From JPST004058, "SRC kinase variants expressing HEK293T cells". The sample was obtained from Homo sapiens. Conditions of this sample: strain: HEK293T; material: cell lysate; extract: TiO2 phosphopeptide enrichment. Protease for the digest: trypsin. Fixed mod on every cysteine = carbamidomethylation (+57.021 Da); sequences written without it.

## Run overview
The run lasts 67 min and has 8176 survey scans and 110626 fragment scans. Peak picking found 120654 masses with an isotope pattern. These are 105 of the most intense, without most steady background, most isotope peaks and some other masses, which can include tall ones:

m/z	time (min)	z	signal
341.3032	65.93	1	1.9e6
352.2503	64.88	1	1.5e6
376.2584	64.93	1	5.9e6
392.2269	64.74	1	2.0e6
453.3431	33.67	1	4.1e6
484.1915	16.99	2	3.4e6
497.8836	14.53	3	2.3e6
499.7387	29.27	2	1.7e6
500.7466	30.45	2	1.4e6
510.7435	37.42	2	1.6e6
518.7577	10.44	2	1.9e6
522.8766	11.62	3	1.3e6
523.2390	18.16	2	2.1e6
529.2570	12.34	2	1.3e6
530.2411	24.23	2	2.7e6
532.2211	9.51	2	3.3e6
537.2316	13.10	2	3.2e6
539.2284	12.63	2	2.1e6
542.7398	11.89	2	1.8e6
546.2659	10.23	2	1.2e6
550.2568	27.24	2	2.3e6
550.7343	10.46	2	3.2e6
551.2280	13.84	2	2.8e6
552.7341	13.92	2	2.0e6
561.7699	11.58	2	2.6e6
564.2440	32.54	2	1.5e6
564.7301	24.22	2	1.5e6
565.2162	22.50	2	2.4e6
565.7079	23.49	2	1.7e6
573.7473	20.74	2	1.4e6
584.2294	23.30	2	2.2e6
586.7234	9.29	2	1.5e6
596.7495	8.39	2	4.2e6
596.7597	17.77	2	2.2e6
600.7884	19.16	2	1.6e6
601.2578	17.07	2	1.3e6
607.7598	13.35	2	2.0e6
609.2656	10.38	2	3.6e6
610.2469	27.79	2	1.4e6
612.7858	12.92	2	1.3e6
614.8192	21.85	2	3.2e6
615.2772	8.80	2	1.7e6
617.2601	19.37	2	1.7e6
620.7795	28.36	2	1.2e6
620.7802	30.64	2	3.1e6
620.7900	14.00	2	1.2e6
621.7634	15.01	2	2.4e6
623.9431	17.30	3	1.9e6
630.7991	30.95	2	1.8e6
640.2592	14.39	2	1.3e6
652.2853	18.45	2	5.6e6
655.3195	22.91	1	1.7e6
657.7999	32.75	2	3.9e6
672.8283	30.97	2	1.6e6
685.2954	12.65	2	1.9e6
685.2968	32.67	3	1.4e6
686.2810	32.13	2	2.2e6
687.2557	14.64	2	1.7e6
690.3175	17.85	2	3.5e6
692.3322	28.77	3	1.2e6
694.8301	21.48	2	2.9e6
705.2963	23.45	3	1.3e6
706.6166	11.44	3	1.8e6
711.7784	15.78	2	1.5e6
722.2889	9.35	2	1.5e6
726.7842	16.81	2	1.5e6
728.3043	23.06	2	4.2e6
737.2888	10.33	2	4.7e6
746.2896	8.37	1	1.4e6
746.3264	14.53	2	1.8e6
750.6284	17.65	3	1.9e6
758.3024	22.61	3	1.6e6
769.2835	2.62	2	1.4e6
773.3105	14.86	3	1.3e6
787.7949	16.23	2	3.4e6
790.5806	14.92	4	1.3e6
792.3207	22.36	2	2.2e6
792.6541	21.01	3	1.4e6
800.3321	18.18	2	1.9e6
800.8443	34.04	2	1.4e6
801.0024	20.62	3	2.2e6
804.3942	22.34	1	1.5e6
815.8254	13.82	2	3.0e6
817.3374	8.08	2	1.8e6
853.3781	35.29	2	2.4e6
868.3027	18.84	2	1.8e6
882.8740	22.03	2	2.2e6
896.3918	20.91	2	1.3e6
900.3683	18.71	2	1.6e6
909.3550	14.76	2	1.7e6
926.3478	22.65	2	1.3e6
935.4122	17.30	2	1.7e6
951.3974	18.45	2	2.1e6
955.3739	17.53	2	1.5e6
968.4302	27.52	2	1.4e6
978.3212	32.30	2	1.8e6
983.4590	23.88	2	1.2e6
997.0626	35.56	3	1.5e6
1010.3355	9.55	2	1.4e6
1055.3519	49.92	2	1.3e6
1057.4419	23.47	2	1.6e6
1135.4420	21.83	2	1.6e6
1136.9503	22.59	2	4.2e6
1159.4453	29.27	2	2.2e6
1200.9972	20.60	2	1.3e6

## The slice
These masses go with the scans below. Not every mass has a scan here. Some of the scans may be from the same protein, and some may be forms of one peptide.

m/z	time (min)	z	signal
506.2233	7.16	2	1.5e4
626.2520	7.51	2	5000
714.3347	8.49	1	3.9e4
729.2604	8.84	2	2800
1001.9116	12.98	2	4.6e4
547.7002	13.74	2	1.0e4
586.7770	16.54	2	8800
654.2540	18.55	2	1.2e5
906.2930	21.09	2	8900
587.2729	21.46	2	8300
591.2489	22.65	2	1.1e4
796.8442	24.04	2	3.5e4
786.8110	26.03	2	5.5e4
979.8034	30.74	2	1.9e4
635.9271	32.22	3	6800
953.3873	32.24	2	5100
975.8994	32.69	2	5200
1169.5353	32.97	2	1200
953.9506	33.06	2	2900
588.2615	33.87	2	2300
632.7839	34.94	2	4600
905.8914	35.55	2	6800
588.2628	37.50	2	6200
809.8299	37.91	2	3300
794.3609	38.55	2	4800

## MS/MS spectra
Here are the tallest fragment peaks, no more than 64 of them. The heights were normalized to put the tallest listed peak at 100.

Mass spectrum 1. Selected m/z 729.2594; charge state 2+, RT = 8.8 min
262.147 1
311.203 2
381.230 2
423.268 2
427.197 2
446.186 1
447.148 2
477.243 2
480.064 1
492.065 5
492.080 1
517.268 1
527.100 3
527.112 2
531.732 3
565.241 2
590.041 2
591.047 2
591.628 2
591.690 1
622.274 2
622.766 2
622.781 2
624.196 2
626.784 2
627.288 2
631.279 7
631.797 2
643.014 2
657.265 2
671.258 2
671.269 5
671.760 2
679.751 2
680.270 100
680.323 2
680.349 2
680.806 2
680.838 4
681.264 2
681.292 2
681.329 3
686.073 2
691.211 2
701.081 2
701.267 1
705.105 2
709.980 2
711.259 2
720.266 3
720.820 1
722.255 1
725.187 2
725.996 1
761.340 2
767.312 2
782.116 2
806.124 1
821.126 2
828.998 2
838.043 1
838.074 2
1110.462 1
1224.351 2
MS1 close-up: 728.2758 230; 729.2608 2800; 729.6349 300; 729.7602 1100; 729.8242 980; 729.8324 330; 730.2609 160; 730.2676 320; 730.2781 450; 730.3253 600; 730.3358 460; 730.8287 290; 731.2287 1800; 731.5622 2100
Explained peaks:
680.270	y6
767.312	y7 +S
691.211	b5
1224.351	b10
446.186	y4-H2O
311.203	b3-H3PO4
720.266	precursor-H2O 2+
Suggested sequence: KS[+79.9663]LS[+79.9663]DSESDDSK
Match probability: 65%
Other candidates: KS[+79.9663]LSDSESDDS[+79.9663]K (5%); KSLS[+79.9663]DSESDDS[+79.9663]K (5%)

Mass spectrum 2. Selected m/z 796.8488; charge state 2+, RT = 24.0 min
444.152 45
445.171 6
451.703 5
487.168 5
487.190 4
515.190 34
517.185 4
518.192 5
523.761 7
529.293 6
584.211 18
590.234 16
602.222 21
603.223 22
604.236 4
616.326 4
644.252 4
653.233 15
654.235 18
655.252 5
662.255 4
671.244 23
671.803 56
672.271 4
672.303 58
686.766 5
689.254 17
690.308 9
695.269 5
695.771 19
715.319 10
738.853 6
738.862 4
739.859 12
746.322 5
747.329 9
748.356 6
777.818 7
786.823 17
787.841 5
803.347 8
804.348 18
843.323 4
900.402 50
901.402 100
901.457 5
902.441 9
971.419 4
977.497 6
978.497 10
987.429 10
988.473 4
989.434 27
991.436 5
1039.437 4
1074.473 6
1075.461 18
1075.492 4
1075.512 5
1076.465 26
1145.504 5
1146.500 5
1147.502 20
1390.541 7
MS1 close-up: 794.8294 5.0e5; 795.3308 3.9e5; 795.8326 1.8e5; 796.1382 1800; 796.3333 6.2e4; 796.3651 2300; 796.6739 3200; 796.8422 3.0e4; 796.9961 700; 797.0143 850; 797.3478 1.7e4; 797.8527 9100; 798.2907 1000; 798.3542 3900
Explained peaks:
616.326	y6
977.497	y9 +PTY
671.803	y12 2+ +PTS[+79.9663]
715.319	y13 2+ +S
523.761	y10-H3PO4 2+
787.841	precursor-H2O 2+
672.303	y12 2+ isotope
Suggested sequence: YSPTS[+79.9663]PTYSPTSPK
Match probability: 80%

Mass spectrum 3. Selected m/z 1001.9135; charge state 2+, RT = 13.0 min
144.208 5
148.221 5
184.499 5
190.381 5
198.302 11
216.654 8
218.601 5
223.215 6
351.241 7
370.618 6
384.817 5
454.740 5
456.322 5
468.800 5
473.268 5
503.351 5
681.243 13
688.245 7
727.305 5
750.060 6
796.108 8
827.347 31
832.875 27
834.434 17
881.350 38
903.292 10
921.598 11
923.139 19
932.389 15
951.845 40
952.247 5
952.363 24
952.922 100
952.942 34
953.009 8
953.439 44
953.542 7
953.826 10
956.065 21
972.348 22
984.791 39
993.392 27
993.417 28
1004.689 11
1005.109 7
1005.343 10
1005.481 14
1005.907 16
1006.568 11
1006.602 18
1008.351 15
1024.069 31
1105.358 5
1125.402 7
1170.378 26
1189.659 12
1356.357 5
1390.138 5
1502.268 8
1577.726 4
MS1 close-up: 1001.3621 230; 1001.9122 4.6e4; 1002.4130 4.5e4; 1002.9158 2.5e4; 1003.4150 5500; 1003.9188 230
Explained peaks: no assignments
Suggested sequence: unknown

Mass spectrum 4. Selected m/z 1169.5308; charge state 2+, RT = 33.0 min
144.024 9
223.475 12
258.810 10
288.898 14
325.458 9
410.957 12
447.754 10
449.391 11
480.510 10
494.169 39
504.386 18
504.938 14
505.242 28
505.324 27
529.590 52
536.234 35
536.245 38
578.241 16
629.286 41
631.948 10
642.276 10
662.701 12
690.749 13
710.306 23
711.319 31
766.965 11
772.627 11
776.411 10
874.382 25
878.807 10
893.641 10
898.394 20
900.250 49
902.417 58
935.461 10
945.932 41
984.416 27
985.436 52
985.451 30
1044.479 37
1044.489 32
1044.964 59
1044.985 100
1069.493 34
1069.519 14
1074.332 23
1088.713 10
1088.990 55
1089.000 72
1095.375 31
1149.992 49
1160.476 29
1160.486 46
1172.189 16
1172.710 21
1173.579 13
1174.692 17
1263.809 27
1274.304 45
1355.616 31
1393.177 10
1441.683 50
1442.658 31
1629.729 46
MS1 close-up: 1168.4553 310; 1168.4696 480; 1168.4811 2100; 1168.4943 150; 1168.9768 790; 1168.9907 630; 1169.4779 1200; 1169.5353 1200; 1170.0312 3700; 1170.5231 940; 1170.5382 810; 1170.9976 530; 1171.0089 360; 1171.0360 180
Explained peaks:
710.306	y6
1069.493	y9 +PVY
629.286	y11 2+ +TS
1441.683	y13 +SP
1044.479	y19 2+
536.234	b5
984.416	b9
Suggested sequence: YSPTSPTYSPTSPVYTPTS[+79.9663]PK
Match probability: 40%
Other candidates: YSPTSPTYSPTSPVYT[+79.9663]PTSPK (30%); YSPTSPTYSPTSPVY[+79.9663]TPTSPK (10%); YSPTSPTYSPTSPVYTPT[+79.9663]SPK (10%)

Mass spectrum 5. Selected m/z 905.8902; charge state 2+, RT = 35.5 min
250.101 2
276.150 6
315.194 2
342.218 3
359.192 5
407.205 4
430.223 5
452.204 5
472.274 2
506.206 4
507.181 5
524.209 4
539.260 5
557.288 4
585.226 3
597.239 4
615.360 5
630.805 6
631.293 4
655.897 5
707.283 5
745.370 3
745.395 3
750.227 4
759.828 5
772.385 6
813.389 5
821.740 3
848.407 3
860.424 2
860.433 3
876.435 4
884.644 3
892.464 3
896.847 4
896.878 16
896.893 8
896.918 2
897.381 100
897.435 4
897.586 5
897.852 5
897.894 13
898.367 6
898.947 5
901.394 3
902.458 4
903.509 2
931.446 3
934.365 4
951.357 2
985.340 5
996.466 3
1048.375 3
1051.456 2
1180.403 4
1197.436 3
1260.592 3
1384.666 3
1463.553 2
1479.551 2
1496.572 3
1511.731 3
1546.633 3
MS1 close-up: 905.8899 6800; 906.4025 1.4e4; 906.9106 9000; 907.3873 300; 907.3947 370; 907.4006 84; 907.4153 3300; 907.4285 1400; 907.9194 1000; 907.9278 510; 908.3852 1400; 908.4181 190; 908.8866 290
Explained peaks:
430.223	y4
745.395	y7 +MAL
860.424	y8 +D
931.446	y9 +A
524.209	b4
951.357	b7 +Y[+79.9663]IA
1197.436	b9 +DM
1496.572	b12 +ALD
506.206	b4-H2O
507.181	b4-NH3
750.227	b5-NH3
1048.375	b8-H2O
1180.403	b9-NH3
1479.551	b12-NH3
896.878	precursor-H2O 2+
897.381	precursor-NH3 2+
Suggested sequence: QHEEY[+79.9663]IADMALDPAK
Match probability: 99%

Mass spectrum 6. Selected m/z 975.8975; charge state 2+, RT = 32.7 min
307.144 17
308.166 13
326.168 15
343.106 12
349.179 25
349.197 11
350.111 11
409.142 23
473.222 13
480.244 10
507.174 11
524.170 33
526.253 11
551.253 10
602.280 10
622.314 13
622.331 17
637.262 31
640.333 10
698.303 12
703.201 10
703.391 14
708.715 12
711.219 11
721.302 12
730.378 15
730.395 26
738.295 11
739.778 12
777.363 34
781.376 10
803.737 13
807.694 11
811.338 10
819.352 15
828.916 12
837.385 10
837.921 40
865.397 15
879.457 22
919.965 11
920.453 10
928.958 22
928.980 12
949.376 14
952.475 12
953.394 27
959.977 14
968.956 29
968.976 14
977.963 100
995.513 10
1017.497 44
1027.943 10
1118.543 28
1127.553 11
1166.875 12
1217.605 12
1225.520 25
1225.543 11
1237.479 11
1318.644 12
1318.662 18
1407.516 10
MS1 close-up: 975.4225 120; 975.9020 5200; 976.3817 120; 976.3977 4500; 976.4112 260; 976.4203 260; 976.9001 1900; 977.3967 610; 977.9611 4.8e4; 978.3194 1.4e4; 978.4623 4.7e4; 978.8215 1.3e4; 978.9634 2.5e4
Explained peaks:
307.144	y2 +CK
777.363	y6
1407.516	y11
739.778	y12 2+ +A
473.222	b4
326.168	b3-H2O
526.253	b5-H2O
698.303	b7-NH3
Suggested sequence: ETLEAGNYES[+79.9663]PMELCK
Match probability: 75%
Other candidates: ETLEAGNY[+79.9663]ESPMELCK (10%)

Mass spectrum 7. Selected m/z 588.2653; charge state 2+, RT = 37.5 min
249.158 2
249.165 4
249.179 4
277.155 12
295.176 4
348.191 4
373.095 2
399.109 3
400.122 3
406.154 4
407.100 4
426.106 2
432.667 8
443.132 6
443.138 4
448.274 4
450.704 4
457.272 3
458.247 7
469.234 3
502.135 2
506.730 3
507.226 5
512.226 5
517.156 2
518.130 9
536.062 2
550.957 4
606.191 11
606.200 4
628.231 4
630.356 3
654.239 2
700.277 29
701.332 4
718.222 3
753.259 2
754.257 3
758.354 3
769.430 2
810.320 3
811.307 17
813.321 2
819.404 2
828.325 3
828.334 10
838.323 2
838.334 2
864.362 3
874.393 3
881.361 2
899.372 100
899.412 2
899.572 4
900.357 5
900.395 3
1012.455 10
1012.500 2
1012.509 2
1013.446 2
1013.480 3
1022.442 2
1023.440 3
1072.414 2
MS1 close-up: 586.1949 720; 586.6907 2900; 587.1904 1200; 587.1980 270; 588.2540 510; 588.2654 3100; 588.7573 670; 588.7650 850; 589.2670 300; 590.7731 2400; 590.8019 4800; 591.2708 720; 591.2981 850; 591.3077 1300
Explained peaks:
700.277	y4
828.334	y5 +Q
899.372	y6 +A
1012.455	y7 +L
506.730	y7 2+
277.155	b2 +YL
348.191	b3 +A
811.307	y5-NH3
406.154	y5-NH3 2+
249.158	a2
407.100	int Y[+79.9663]Y
443.132	int AQY[+79.9663]
606.200	int AQY[+79.9663]Y
Suggested sequence: YLAQY[+79.9663]YFK
Match probability: 50%
Other candidates: YLAQYY[+79.9663]FK (45%)

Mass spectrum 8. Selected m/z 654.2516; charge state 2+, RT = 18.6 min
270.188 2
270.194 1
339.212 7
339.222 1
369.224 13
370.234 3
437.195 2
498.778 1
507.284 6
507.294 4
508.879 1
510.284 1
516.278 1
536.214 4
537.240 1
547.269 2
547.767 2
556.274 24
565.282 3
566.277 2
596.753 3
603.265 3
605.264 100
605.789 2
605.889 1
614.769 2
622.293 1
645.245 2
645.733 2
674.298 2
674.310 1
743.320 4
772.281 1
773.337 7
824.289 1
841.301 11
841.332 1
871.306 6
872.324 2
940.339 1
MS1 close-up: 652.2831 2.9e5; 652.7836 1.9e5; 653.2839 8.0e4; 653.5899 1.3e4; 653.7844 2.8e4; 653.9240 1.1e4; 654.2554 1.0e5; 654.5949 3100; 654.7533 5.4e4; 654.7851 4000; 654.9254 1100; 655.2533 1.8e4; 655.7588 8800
Explained peaks:
772.281	y7
536.214	b4
603.265	y6-H3PO4
674.310	y7-H3PO4
605.264	precursor-H3PO4 2+
645.245	precursor-H2O 2+
645.733	precursor-NH3 2+
Suggested sequence: T[+79.9663]KPEASGS[+79.9663]ENK
Match probability: 40%
Other candidates: T[+79.9663]KPEAS[+79.9663]GSENK (20%)

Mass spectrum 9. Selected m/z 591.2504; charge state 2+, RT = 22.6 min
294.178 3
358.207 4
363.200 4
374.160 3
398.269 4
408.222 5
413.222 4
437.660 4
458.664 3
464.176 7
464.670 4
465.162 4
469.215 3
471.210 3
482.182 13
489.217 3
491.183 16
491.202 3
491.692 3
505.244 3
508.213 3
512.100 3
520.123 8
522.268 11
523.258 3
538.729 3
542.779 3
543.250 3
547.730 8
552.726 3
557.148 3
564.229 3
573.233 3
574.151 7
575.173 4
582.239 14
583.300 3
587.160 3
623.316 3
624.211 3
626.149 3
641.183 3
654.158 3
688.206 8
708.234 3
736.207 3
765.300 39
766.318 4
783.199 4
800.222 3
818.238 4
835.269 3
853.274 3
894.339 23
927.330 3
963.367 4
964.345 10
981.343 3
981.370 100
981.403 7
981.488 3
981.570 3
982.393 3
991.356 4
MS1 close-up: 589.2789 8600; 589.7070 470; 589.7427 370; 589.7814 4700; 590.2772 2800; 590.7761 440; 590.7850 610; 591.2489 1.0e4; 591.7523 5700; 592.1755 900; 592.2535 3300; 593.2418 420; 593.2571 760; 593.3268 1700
Explained peaks:
294.178	y2 +FK
408.222	y3 +N
522.268	y4 +N
765.300	y5 +Y[+79.9663]
894.339	y6 +E
981.370	y7 +S
491.183	y7 2+
547.730	y8 2+ +L
505.244	y4-NH3
963.367	y7-H2O
964.345	y7-NH3
482.182	y7-H2O 2+
538.729	y8-H2O 2+
582.239	precursor-H2O 2+
574.151	int SEY[+79.9663]N
Suggested sequence: SLSEY[+79.9663]NNFK
Match probability: 99%

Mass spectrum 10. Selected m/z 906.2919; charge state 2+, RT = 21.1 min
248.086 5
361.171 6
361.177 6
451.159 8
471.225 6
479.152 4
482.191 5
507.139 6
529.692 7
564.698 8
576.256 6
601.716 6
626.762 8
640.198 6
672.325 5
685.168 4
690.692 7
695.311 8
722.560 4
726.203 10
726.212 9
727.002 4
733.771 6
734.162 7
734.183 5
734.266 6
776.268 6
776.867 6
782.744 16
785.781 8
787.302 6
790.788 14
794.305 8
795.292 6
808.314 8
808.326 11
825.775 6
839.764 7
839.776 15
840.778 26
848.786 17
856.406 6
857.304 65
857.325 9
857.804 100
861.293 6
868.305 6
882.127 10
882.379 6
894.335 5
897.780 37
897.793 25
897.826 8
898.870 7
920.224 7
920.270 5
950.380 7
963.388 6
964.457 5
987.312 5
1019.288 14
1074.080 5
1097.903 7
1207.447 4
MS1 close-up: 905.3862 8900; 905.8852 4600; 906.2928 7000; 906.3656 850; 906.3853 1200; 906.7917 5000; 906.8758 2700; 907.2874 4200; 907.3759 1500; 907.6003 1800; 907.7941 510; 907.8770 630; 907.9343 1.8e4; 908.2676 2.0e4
Explained peaks:
248.086	y2 +ND
361.171	y3 +L
963.388	y9
482.191	y9 2+
1207.447	y11 +ED
734.162	b5
920.224	b7 +DA
1019.288	b8 +V
690.692	b11 2+ +HS[+79.9663]G
726.203	b12 2+ +A
782.744	b13 2+ +L
839.776	b14 2+ +N
471.225	y5-H2O
695.311	y7-H3PO4
776.268	y7-NH3
507.139	b4-H3PO4
529.692	b9-H3PO4 2+
733.771	b13-H3PO4 2+
790.788	b14-H3PO4 2+
857.304	precursor-H3PO4 2+
897.780	precursor-NH3 2+
734.266	b13-H3PO4 2+ isotope
857.804	precursor-H3PO4 2+ isotope
Suggested sequence: HGS[+79.9663]Y[+79.9663]EDAVHS[+79.9663]GALND
Match probability: 95%

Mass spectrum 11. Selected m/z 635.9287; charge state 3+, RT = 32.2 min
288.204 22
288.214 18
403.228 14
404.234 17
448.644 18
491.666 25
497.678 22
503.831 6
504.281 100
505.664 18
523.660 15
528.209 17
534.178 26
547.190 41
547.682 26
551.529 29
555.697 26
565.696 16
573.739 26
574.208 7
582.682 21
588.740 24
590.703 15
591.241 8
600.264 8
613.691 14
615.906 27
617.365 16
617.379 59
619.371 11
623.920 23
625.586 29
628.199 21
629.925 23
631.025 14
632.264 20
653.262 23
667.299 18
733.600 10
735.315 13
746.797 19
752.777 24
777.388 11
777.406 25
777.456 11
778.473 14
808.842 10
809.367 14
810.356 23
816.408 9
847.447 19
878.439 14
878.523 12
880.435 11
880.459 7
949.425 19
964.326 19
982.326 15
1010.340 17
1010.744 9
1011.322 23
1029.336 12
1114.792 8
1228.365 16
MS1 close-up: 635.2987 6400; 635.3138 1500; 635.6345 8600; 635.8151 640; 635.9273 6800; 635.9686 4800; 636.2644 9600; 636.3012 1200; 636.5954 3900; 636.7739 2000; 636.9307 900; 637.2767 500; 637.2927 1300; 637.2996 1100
Explained peaks:
288.204	y2 +LR
403.228	y3 +D
504.281	y4 +T
617.365	y5 +I
777.388	y6 +C
878.439	y7 +T
735.315	y11 2+
808.842	y12 2+ +F
574.208	b4
653.262	b5-H2O
448.644	b6-H2O 2+
1010.340	b7-H2O
1011.322	b7-NH3
505.664	b7-H2O 2+
629.925	precursor-H2O 3+
Suggested sequence: ECFHPY[+79.9663]NTCITDLR
Match probability: 99%

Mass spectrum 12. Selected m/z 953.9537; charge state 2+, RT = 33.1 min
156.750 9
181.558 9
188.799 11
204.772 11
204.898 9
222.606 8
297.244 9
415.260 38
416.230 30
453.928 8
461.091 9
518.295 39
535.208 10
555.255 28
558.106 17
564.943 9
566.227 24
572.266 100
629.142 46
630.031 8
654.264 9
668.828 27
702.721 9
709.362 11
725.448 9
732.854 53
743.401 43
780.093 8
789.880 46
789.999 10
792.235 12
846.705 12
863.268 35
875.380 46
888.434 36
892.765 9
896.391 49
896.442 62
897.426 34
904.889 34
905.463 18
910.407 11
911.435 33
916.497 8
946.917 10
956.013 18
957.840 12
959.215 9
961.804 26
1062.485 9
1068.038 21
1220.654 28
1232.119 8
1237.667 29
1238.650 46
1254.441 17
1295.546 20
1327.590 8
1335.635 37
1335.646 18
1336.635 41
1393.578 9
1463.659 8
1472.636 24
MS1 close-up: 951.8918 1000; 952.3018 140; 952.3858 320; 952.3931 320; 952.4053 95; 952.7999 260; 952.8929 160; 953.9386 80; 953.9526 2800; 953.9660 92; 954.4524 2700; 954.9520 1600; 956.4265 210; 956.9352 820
Explained peaks:
518.295	y4
743.401	y6 +PQ
910.407	y7 +S[+79.9663]
1335.635	y11
572.266	b5
1237.667	y11-H3PO4
1472.636	b13-H2O
1336.635	y11 isotope
Suggested sequence: NESLQPSLQS[+79.9663]PQTELR
Match probability: 90%

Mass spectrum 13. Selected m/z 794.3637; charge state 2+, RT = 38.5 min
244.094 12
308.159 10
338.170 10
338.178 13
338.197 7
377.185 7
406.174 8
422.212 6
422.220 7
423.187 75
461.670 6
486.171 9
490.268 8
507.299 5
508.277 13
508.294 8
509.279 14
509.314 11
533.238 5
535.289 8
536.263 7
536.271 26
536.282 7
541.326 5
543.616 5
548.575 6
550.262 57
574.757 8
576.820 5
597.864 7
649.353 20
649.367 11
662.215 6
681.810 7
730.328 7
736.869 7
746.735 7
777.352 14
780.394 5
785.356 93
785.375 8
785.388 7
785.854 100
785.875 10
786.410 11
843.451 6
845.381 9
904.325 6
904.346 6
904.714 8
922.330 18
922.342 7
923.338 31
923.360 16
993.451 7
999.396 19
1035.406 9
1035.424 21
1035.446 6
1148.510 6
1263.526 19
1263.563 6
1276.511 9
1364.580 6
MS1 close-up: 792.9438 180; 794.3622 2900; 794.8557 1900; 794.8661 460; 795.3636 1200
Explained peaks:
338.178	y2 +YR
550.262	y4 +PD
922.330	y6 +EY[+79.9663]
461.670	y6 2+
1035.424	y7 +L
1148.510	y8 +L
574.757	y8 2+
1263.526	y9 +D
681.810	y10 2+ +V
730.328	y11 2+ +P
533.238	y4-NH3
904.325	y6-H2O
308.159	b3-NH3
423.187	b4-NH3
535.289	b5-H2O
536.271	b5-NH3
649.353	b6-NH3
785.356	precursor-H2O 2+
785.854	precursor-NH3 2+
Suggested sequence: QPVDLLEY[+79.9663]PDYR
Match probability: 99%

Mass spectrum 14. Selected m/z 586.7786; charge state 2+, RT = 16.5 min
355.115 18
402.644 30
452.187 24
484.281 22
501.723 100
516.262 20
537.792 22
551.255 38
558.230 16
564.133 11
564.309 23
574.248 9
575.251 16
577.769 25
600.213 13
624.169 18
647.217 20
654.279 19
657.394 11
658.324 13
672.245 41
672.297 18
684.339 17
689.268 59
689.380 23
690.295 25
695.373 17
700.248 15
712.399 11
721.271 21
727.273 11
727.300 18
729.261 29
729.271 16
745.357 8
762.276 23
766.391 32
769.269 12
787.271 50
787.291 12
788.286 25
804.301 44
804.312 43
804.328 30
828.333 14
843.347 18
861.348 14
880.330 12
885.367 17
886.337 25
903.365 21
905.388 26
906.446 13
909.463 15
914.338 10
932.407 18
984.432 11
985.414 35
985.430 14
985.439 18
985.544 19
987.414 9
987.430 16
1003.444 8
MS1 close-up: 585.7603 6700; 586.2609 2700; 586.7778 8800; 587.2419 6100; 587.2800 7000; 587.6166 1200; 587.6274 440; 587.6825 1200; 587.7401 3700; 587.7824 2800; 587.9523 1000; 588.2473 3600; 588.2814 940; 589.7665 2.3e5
Explained peaks:
574.248	y3 +Y[+79.9663]RR
689.268	y4 +D
804.301	y5 +D
903.365	y6 +V
452.187	y6 2+
501.723	y7 2+ +V
551.255	y8 2+ +V
484.281	b5
672.245	y4-NH3
787.271	y5-NH3
885.367	y6-H2O
886.337	y6-NH3
984.432	y7-H2O
985.414	y7-NH3
537.792	precursor-H3PO4 2+
577.769	precursor-H2O 2+
Suggested sequence: AVVVDDY[+79.9663]RR
Match probability: 99%

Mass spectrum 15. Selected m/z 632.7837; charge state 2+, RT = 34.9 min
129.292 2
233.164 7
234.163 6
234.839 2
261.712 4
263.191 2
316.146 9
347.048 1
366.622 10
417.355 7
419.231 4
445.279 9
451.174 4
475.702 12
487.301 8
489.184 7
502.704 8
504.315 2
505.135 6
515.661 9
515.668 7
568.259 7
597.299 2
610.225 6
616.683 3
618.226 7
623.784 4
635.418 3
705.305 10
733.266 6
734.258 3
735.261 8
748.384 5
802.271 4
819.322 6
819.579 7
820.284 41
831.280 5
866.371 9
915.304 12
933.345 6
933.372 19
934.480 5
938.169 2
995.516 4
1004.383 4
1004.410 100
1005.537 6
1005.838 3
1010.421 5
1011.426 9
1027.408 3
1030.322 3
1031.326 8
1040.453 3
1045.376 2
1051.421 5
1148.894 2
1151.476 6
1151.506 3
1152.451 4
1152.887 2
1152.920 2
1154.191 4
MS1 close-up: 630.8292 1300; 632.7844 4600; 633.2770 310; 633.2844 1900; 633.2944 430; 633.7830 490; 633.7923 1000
Explained peaks:
489.184	y3 +AY[+79.9663]R
618.226	y4 +E
820.284	y6 +SD
933.372	y7 +L
1004.410	y8 +A
502.704	y8 2+
1151.476	y9 +F
445.279	b4
802.271	y6-H2O
233.164	a2
623.784	precursor-H2O 2+
419.231	int FALS
Suggested sequence: IFALSDEAY[+79.9663]R
Match probability: 99%

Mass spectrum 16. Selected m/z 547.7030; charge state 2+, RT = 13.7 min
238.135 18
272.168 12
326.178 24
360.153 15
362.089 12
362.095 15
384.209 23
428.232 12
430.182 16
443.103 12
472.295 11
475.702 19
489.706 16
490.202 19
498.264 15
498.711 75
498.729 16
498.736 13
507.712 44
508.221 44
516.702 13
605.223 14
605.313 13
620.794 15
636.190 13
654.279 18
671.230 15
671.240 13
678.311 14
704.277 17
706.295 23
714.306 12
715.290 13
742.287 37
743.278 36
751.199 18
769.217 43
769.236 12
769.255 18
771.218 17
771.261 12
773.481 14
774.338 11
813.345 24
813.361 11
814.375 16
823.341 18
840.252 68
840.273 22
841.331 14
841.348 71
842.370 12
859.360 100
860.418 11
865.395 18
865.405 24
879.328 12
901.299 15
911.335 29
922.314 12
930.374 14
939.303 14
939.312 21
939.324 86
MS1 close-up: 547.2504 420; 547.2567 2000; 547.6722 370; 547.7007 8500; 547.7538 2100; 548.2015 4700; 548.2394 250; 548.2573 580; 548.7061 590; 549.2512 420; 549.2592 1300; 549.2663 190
Explained peaks:
326.178	y3 +AVH
362.089	b3 +HGS[+79.9663]
769.217	b6 +YED
840.252	b7 +A
939.324	b8 +V
715.290	y6-H2O
859.360	y8-H3PO4
430.182	y8-H3PO4 2+
636.190	b5-H2O
671.240	b6-H3PO4
751.199	b6-H2O
742.287	b7-H3PO4
841.348	b8-H3PO4
498.711	precursor-H3PO4 2+
Suggested sequence: HGS[+79.9663]YEDAVH
Match probability: 98%

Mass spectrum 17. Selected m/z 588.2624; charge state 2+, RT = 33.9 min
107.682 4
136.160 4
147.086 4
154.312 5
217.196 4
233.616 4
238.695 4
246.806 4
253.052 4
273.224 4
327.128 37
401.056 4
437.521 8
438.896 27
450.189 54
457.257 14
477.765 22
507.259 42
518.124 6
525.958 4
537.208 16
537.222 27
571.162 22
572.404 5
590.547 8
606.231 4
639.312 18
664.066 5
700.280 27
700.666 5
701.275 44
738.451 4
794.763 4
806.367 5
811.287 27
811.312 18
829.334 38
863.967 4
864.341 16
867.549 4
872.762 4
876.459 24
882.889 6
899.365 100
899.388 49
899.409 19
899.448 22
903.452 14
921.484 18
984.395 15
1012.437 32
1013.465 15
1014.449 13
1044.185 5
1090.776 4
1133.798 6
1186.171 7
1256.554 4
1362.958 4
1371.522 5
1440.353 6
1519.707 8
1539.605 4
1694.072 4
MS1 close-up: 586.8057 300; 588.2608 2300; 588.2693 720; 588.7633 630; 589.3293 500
Explained peaks:
537.208	y3 +Y[+79.9663]FK
700.280	y4 +Y
899.365	y6 +AQ
450.189	y6 2+
1012.437	y7 +L
639.312	b5
811.312	y5-NH3
864.341	b6-H2O
Suggested sequence: YLAQYY[+79.9663]FK
Match probability: 90%

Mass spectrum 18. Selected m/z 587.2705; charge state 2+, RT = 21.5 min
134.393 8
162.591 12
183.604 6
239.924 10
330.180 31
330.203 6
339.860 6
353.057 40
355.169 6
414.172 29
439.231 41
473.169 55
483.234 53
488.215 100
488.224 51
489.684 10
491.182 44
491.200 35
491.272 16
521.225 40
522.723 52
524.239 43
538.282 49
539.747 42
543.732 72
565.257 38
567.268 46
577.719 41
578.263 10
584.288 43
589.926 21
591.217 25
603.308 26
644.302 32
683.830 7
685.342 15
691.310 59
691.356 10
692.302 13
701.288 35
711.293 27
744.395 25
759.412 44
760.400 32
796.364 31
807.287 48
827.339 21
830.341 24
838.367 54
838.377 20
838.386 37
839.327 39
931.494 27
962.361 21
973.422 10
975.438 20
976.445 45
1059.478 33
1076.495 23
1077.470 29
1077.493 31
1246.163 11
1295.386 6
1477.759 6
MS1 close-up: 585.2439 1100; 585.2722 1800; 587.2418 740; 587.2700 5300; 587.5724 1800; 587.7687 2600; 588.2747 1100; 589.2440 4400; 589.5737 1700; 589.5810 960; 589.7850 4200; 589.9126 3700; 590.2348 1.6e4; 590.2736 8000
Explained peaks:
691.310	y5
838.377	y6 +F
975.438	y7 +H
488.224	y7 2+
1076.495	y8 +T
483.234	b4
584.288	b5 +T
538.282	precursor-H3PO4 2+
578.263	precursor-H2O 2+
Suggested sequence: PTHFTVY[+79.9663]TK
Match probability: 99%

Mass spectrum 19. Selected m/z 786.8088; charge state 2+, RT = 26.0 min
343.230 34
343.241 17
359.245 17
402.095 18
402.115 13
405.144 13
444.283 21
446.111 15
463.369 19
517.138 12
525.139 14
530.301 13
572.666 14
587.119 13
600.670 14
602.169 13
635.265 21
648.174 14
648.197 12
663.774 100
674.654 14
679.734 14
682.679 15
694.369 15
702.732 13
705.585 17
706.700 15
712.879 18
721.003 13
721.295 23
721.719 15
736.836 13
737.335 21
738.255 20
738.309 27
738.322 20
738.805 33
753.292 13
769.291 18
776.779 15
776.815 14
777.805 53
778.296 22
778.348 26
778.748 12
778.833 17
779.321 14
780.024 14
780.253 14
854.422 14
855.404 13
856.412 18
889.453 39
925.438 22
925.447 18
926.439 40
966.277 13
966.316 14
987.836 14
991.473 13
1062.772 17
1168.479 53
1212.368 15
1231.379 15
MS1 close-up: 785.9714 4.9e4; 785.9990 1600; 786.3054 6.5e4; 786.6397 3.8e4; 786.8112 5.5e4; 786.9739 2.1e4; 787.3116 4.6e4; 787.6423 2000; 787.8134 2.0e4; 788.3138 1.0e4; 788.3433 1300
Explained peaks:
343.230	y3 +PVK
444.283	y4 +T
694.369	y6 +SY
854.422	y7 +C
925.447	y8 +A
1168.479	y9 +Y[+79.9663]
635.265	y10 2+ +T
663.774	y11 2+ +G
721.295	y12 2+ +D
405.144	b4
648.174	b5 +Y[+79.9663]
966.277	b8 +ACS
1212.368	b10-H2O
777.805	precursor-H2O 2+
778.296	precursor-NH3 2+
517.138	int DGTY[+79.9663]
Suggested sequence: MDGTY[+79.9663]ACSYTPVK
Match probability: 99%

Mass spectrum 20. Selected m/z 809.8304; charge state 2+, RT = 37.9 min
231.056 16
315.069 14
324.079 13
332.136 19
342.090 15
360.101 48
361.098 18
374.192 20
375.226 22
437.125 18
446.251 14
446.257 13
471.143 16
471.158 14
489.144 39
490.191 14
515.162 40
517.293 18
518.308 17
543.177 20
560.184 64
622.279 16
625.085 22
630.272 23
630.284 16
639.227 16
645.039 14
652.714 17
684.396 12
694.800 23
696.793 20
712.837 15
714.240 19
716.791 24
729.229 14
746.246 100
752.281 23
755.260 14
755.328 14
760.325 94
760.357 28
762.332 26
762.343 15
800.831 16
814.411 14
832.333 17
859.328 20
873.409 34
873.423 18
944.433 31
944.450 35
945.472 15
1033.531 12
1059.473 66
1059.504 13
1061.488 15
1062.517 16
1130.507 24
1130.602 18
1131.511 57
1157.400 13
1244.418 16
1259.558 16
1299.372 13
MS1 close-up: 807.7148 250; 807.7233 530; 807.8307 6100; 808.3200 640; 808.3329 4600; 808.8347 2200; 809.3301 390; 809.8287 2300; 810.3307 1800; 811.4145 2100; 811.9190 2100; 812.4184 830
Explained peaks:
375.226	y3 +LDK
446.257	y4 +A
517.293	y5 +A
760.325	y6 +Y[+79.9663]
873.409	y7 +I
944.450	y8 +A
1059.473	y9 +D
1130.507	y10 +A
1259.558	y11 +E
630.284	y11 2+
694.800	y12 2+ +E
360.101	b3 +DDE
489.144	b4 +E
560.184	b5 +A
746.246	b7 +DA
859.328	b8 +I
1244.418	b11 +Y[+79.9663]AA
342.090	b3-H2O
471.143	b4-H2O
800.831	precursor-H2O 2+
Suggested sequence: DDEEADAIY[+79.9663]AALDK
Match probability: 99%

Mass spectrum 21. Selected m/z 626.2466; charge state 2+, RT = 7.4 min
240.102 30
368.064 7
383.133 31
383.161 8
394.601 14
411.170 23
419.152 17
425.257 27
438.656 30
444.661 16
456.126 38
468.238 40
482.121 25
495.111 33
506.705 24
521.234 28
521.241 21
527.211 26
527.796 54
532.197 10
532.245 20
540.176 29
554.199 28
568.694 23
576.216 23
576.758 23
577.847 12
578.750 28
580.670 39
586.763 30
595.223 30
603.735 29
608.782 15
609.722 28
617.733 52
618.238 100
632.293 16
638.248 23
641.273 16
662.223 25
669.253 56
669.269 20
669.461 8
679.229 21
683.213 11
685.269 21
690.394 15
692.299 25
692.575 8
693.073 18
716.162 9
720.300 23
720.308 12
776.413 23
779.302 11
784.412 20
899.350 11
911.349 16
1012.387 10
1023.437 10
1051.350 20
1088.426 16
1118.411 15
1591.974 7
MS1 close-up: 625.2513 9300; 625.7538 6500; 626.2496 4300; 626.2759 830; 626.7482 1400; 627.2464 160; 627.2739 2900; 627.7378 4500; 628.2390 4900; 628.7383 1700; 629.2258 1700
Explained peaks:
532.197	y3 +NY[+79.9663]R
669.253	y4 +H
911.349	y6 +NQ
1012.387	y7 +T
506.705	y7 2+
240.102	b2 +[-17.0265]-QQ
720.308	b6
617.733	precursor-NH3 2+
Suggested sequence: [-17.0265]-QQTNQHNY[+79.9663]R
Match probability: 90%

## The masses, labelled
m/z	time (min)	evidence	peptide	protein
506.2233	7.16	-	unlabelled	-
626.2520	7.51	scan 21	[-17.0265]-QQTNQHNY[+79.9663]R	PHIP
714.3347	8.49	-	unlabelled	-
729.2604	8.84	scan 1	KS[+79.9663]LS[+79.9663]DSESDDSK (uncertain)	CBX3, if the peptide is right
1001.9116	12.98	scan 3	unlabelled	-
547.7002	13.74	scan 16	HGS[+79.9663]YEDAVH	TCP1
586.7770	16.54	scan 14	AVVVDDY[+79.9663]RR	WDR55
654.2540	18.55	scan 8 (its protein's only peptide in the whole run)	T[+79.9663]KPEASGS[+79.9663]ENK (only a guess)	GUCY1A2, if the peptide is right (rests on one peptide)
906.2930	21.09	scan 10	HGS[+79.9663]Y[+79.9663]EDAVHS[+79.9663]GALND	TCP1
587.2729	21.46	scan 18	PTHFTVY[+79.9663]TK	FLNB
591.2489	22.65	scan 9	SLSEY[+79.9663]NNFK	POLR2A
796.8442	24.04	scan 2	YSPTS[+79.9663]PTYSPTSPK (uncertain)	POLR2A, if the peptide is right
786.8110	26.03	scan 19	MDGTY[+79.9663]ACSYTPVK	FLNB
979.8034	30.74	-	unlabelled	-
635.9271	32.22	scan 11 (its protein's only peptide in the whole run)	ECFHPY[+79.9663]NTCITDLR	NANP (rests on one peptide)
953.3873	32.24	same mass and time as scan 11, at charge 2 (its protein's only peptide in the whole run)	ECFHPY[+79.9663]NTCITDLR	NANP (rests on one peptide)
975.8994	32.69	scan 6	ETLEAGNYES[+79.9663]PMELCK (site uncertain)	PHIP
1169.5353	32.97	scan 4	YSPTSPTYSPTSPVYTPTS[+79.9663]PK (site uncertain)	POLR2A
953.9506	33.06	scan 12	NESLQPSLQS[+79.9663]PQTELR	KLHL22
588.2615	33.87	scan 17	YLAQYY[+79.9663]FK	CDC23
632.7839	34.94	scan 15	IFALSDEAY[+79.9663]R	MYO1B
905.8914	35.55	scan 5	QHEEY[+79.9663]IADMALDPAK	WDR55
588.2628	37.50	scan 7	YLAQY[+79.9663]YFK (site uncertain)	CDC23
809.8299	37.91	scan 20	DDEEADAIY[+79.9663]AALDK	PRPF6
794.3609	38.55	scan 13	QPVDLLEY[+79.9663]PDYR	PHIP

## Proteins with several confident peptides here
- Scans 4 and 9: 2 peptides of DNA-directed RNA polymerase II subunit RPB1 (POLR2A, P24928). These scans cover residues 759-767 and 1888-1908 of its 1970 residues. Scan 2 may belong here too.
- Scans 5 and 14: 2 peptides of WD repeat-containing protein 55 (WDR55, Q9H6Y2). These scans cover residues 166-180 and 329-337 of its 383 residues.
- Scans 6, 13 and 21: 3 peptides of PH-interacting protein (PHIP, Q8WWQ0). These scans cover residues 789-797, 1343-1354 and 1368-1383 of its 1821 residues.
- Scans 10 and 16: 2 peptides of T-complex protein 1 subunit alpha (TCP1, P17987). These scans cover residues 542-556 of its 556 residues.
- Scans 18 and 19: 2 peptides of Filamin-B (FLNB, O75369). These scans cover residues 700-712 and 865-873 of its 2602 residues.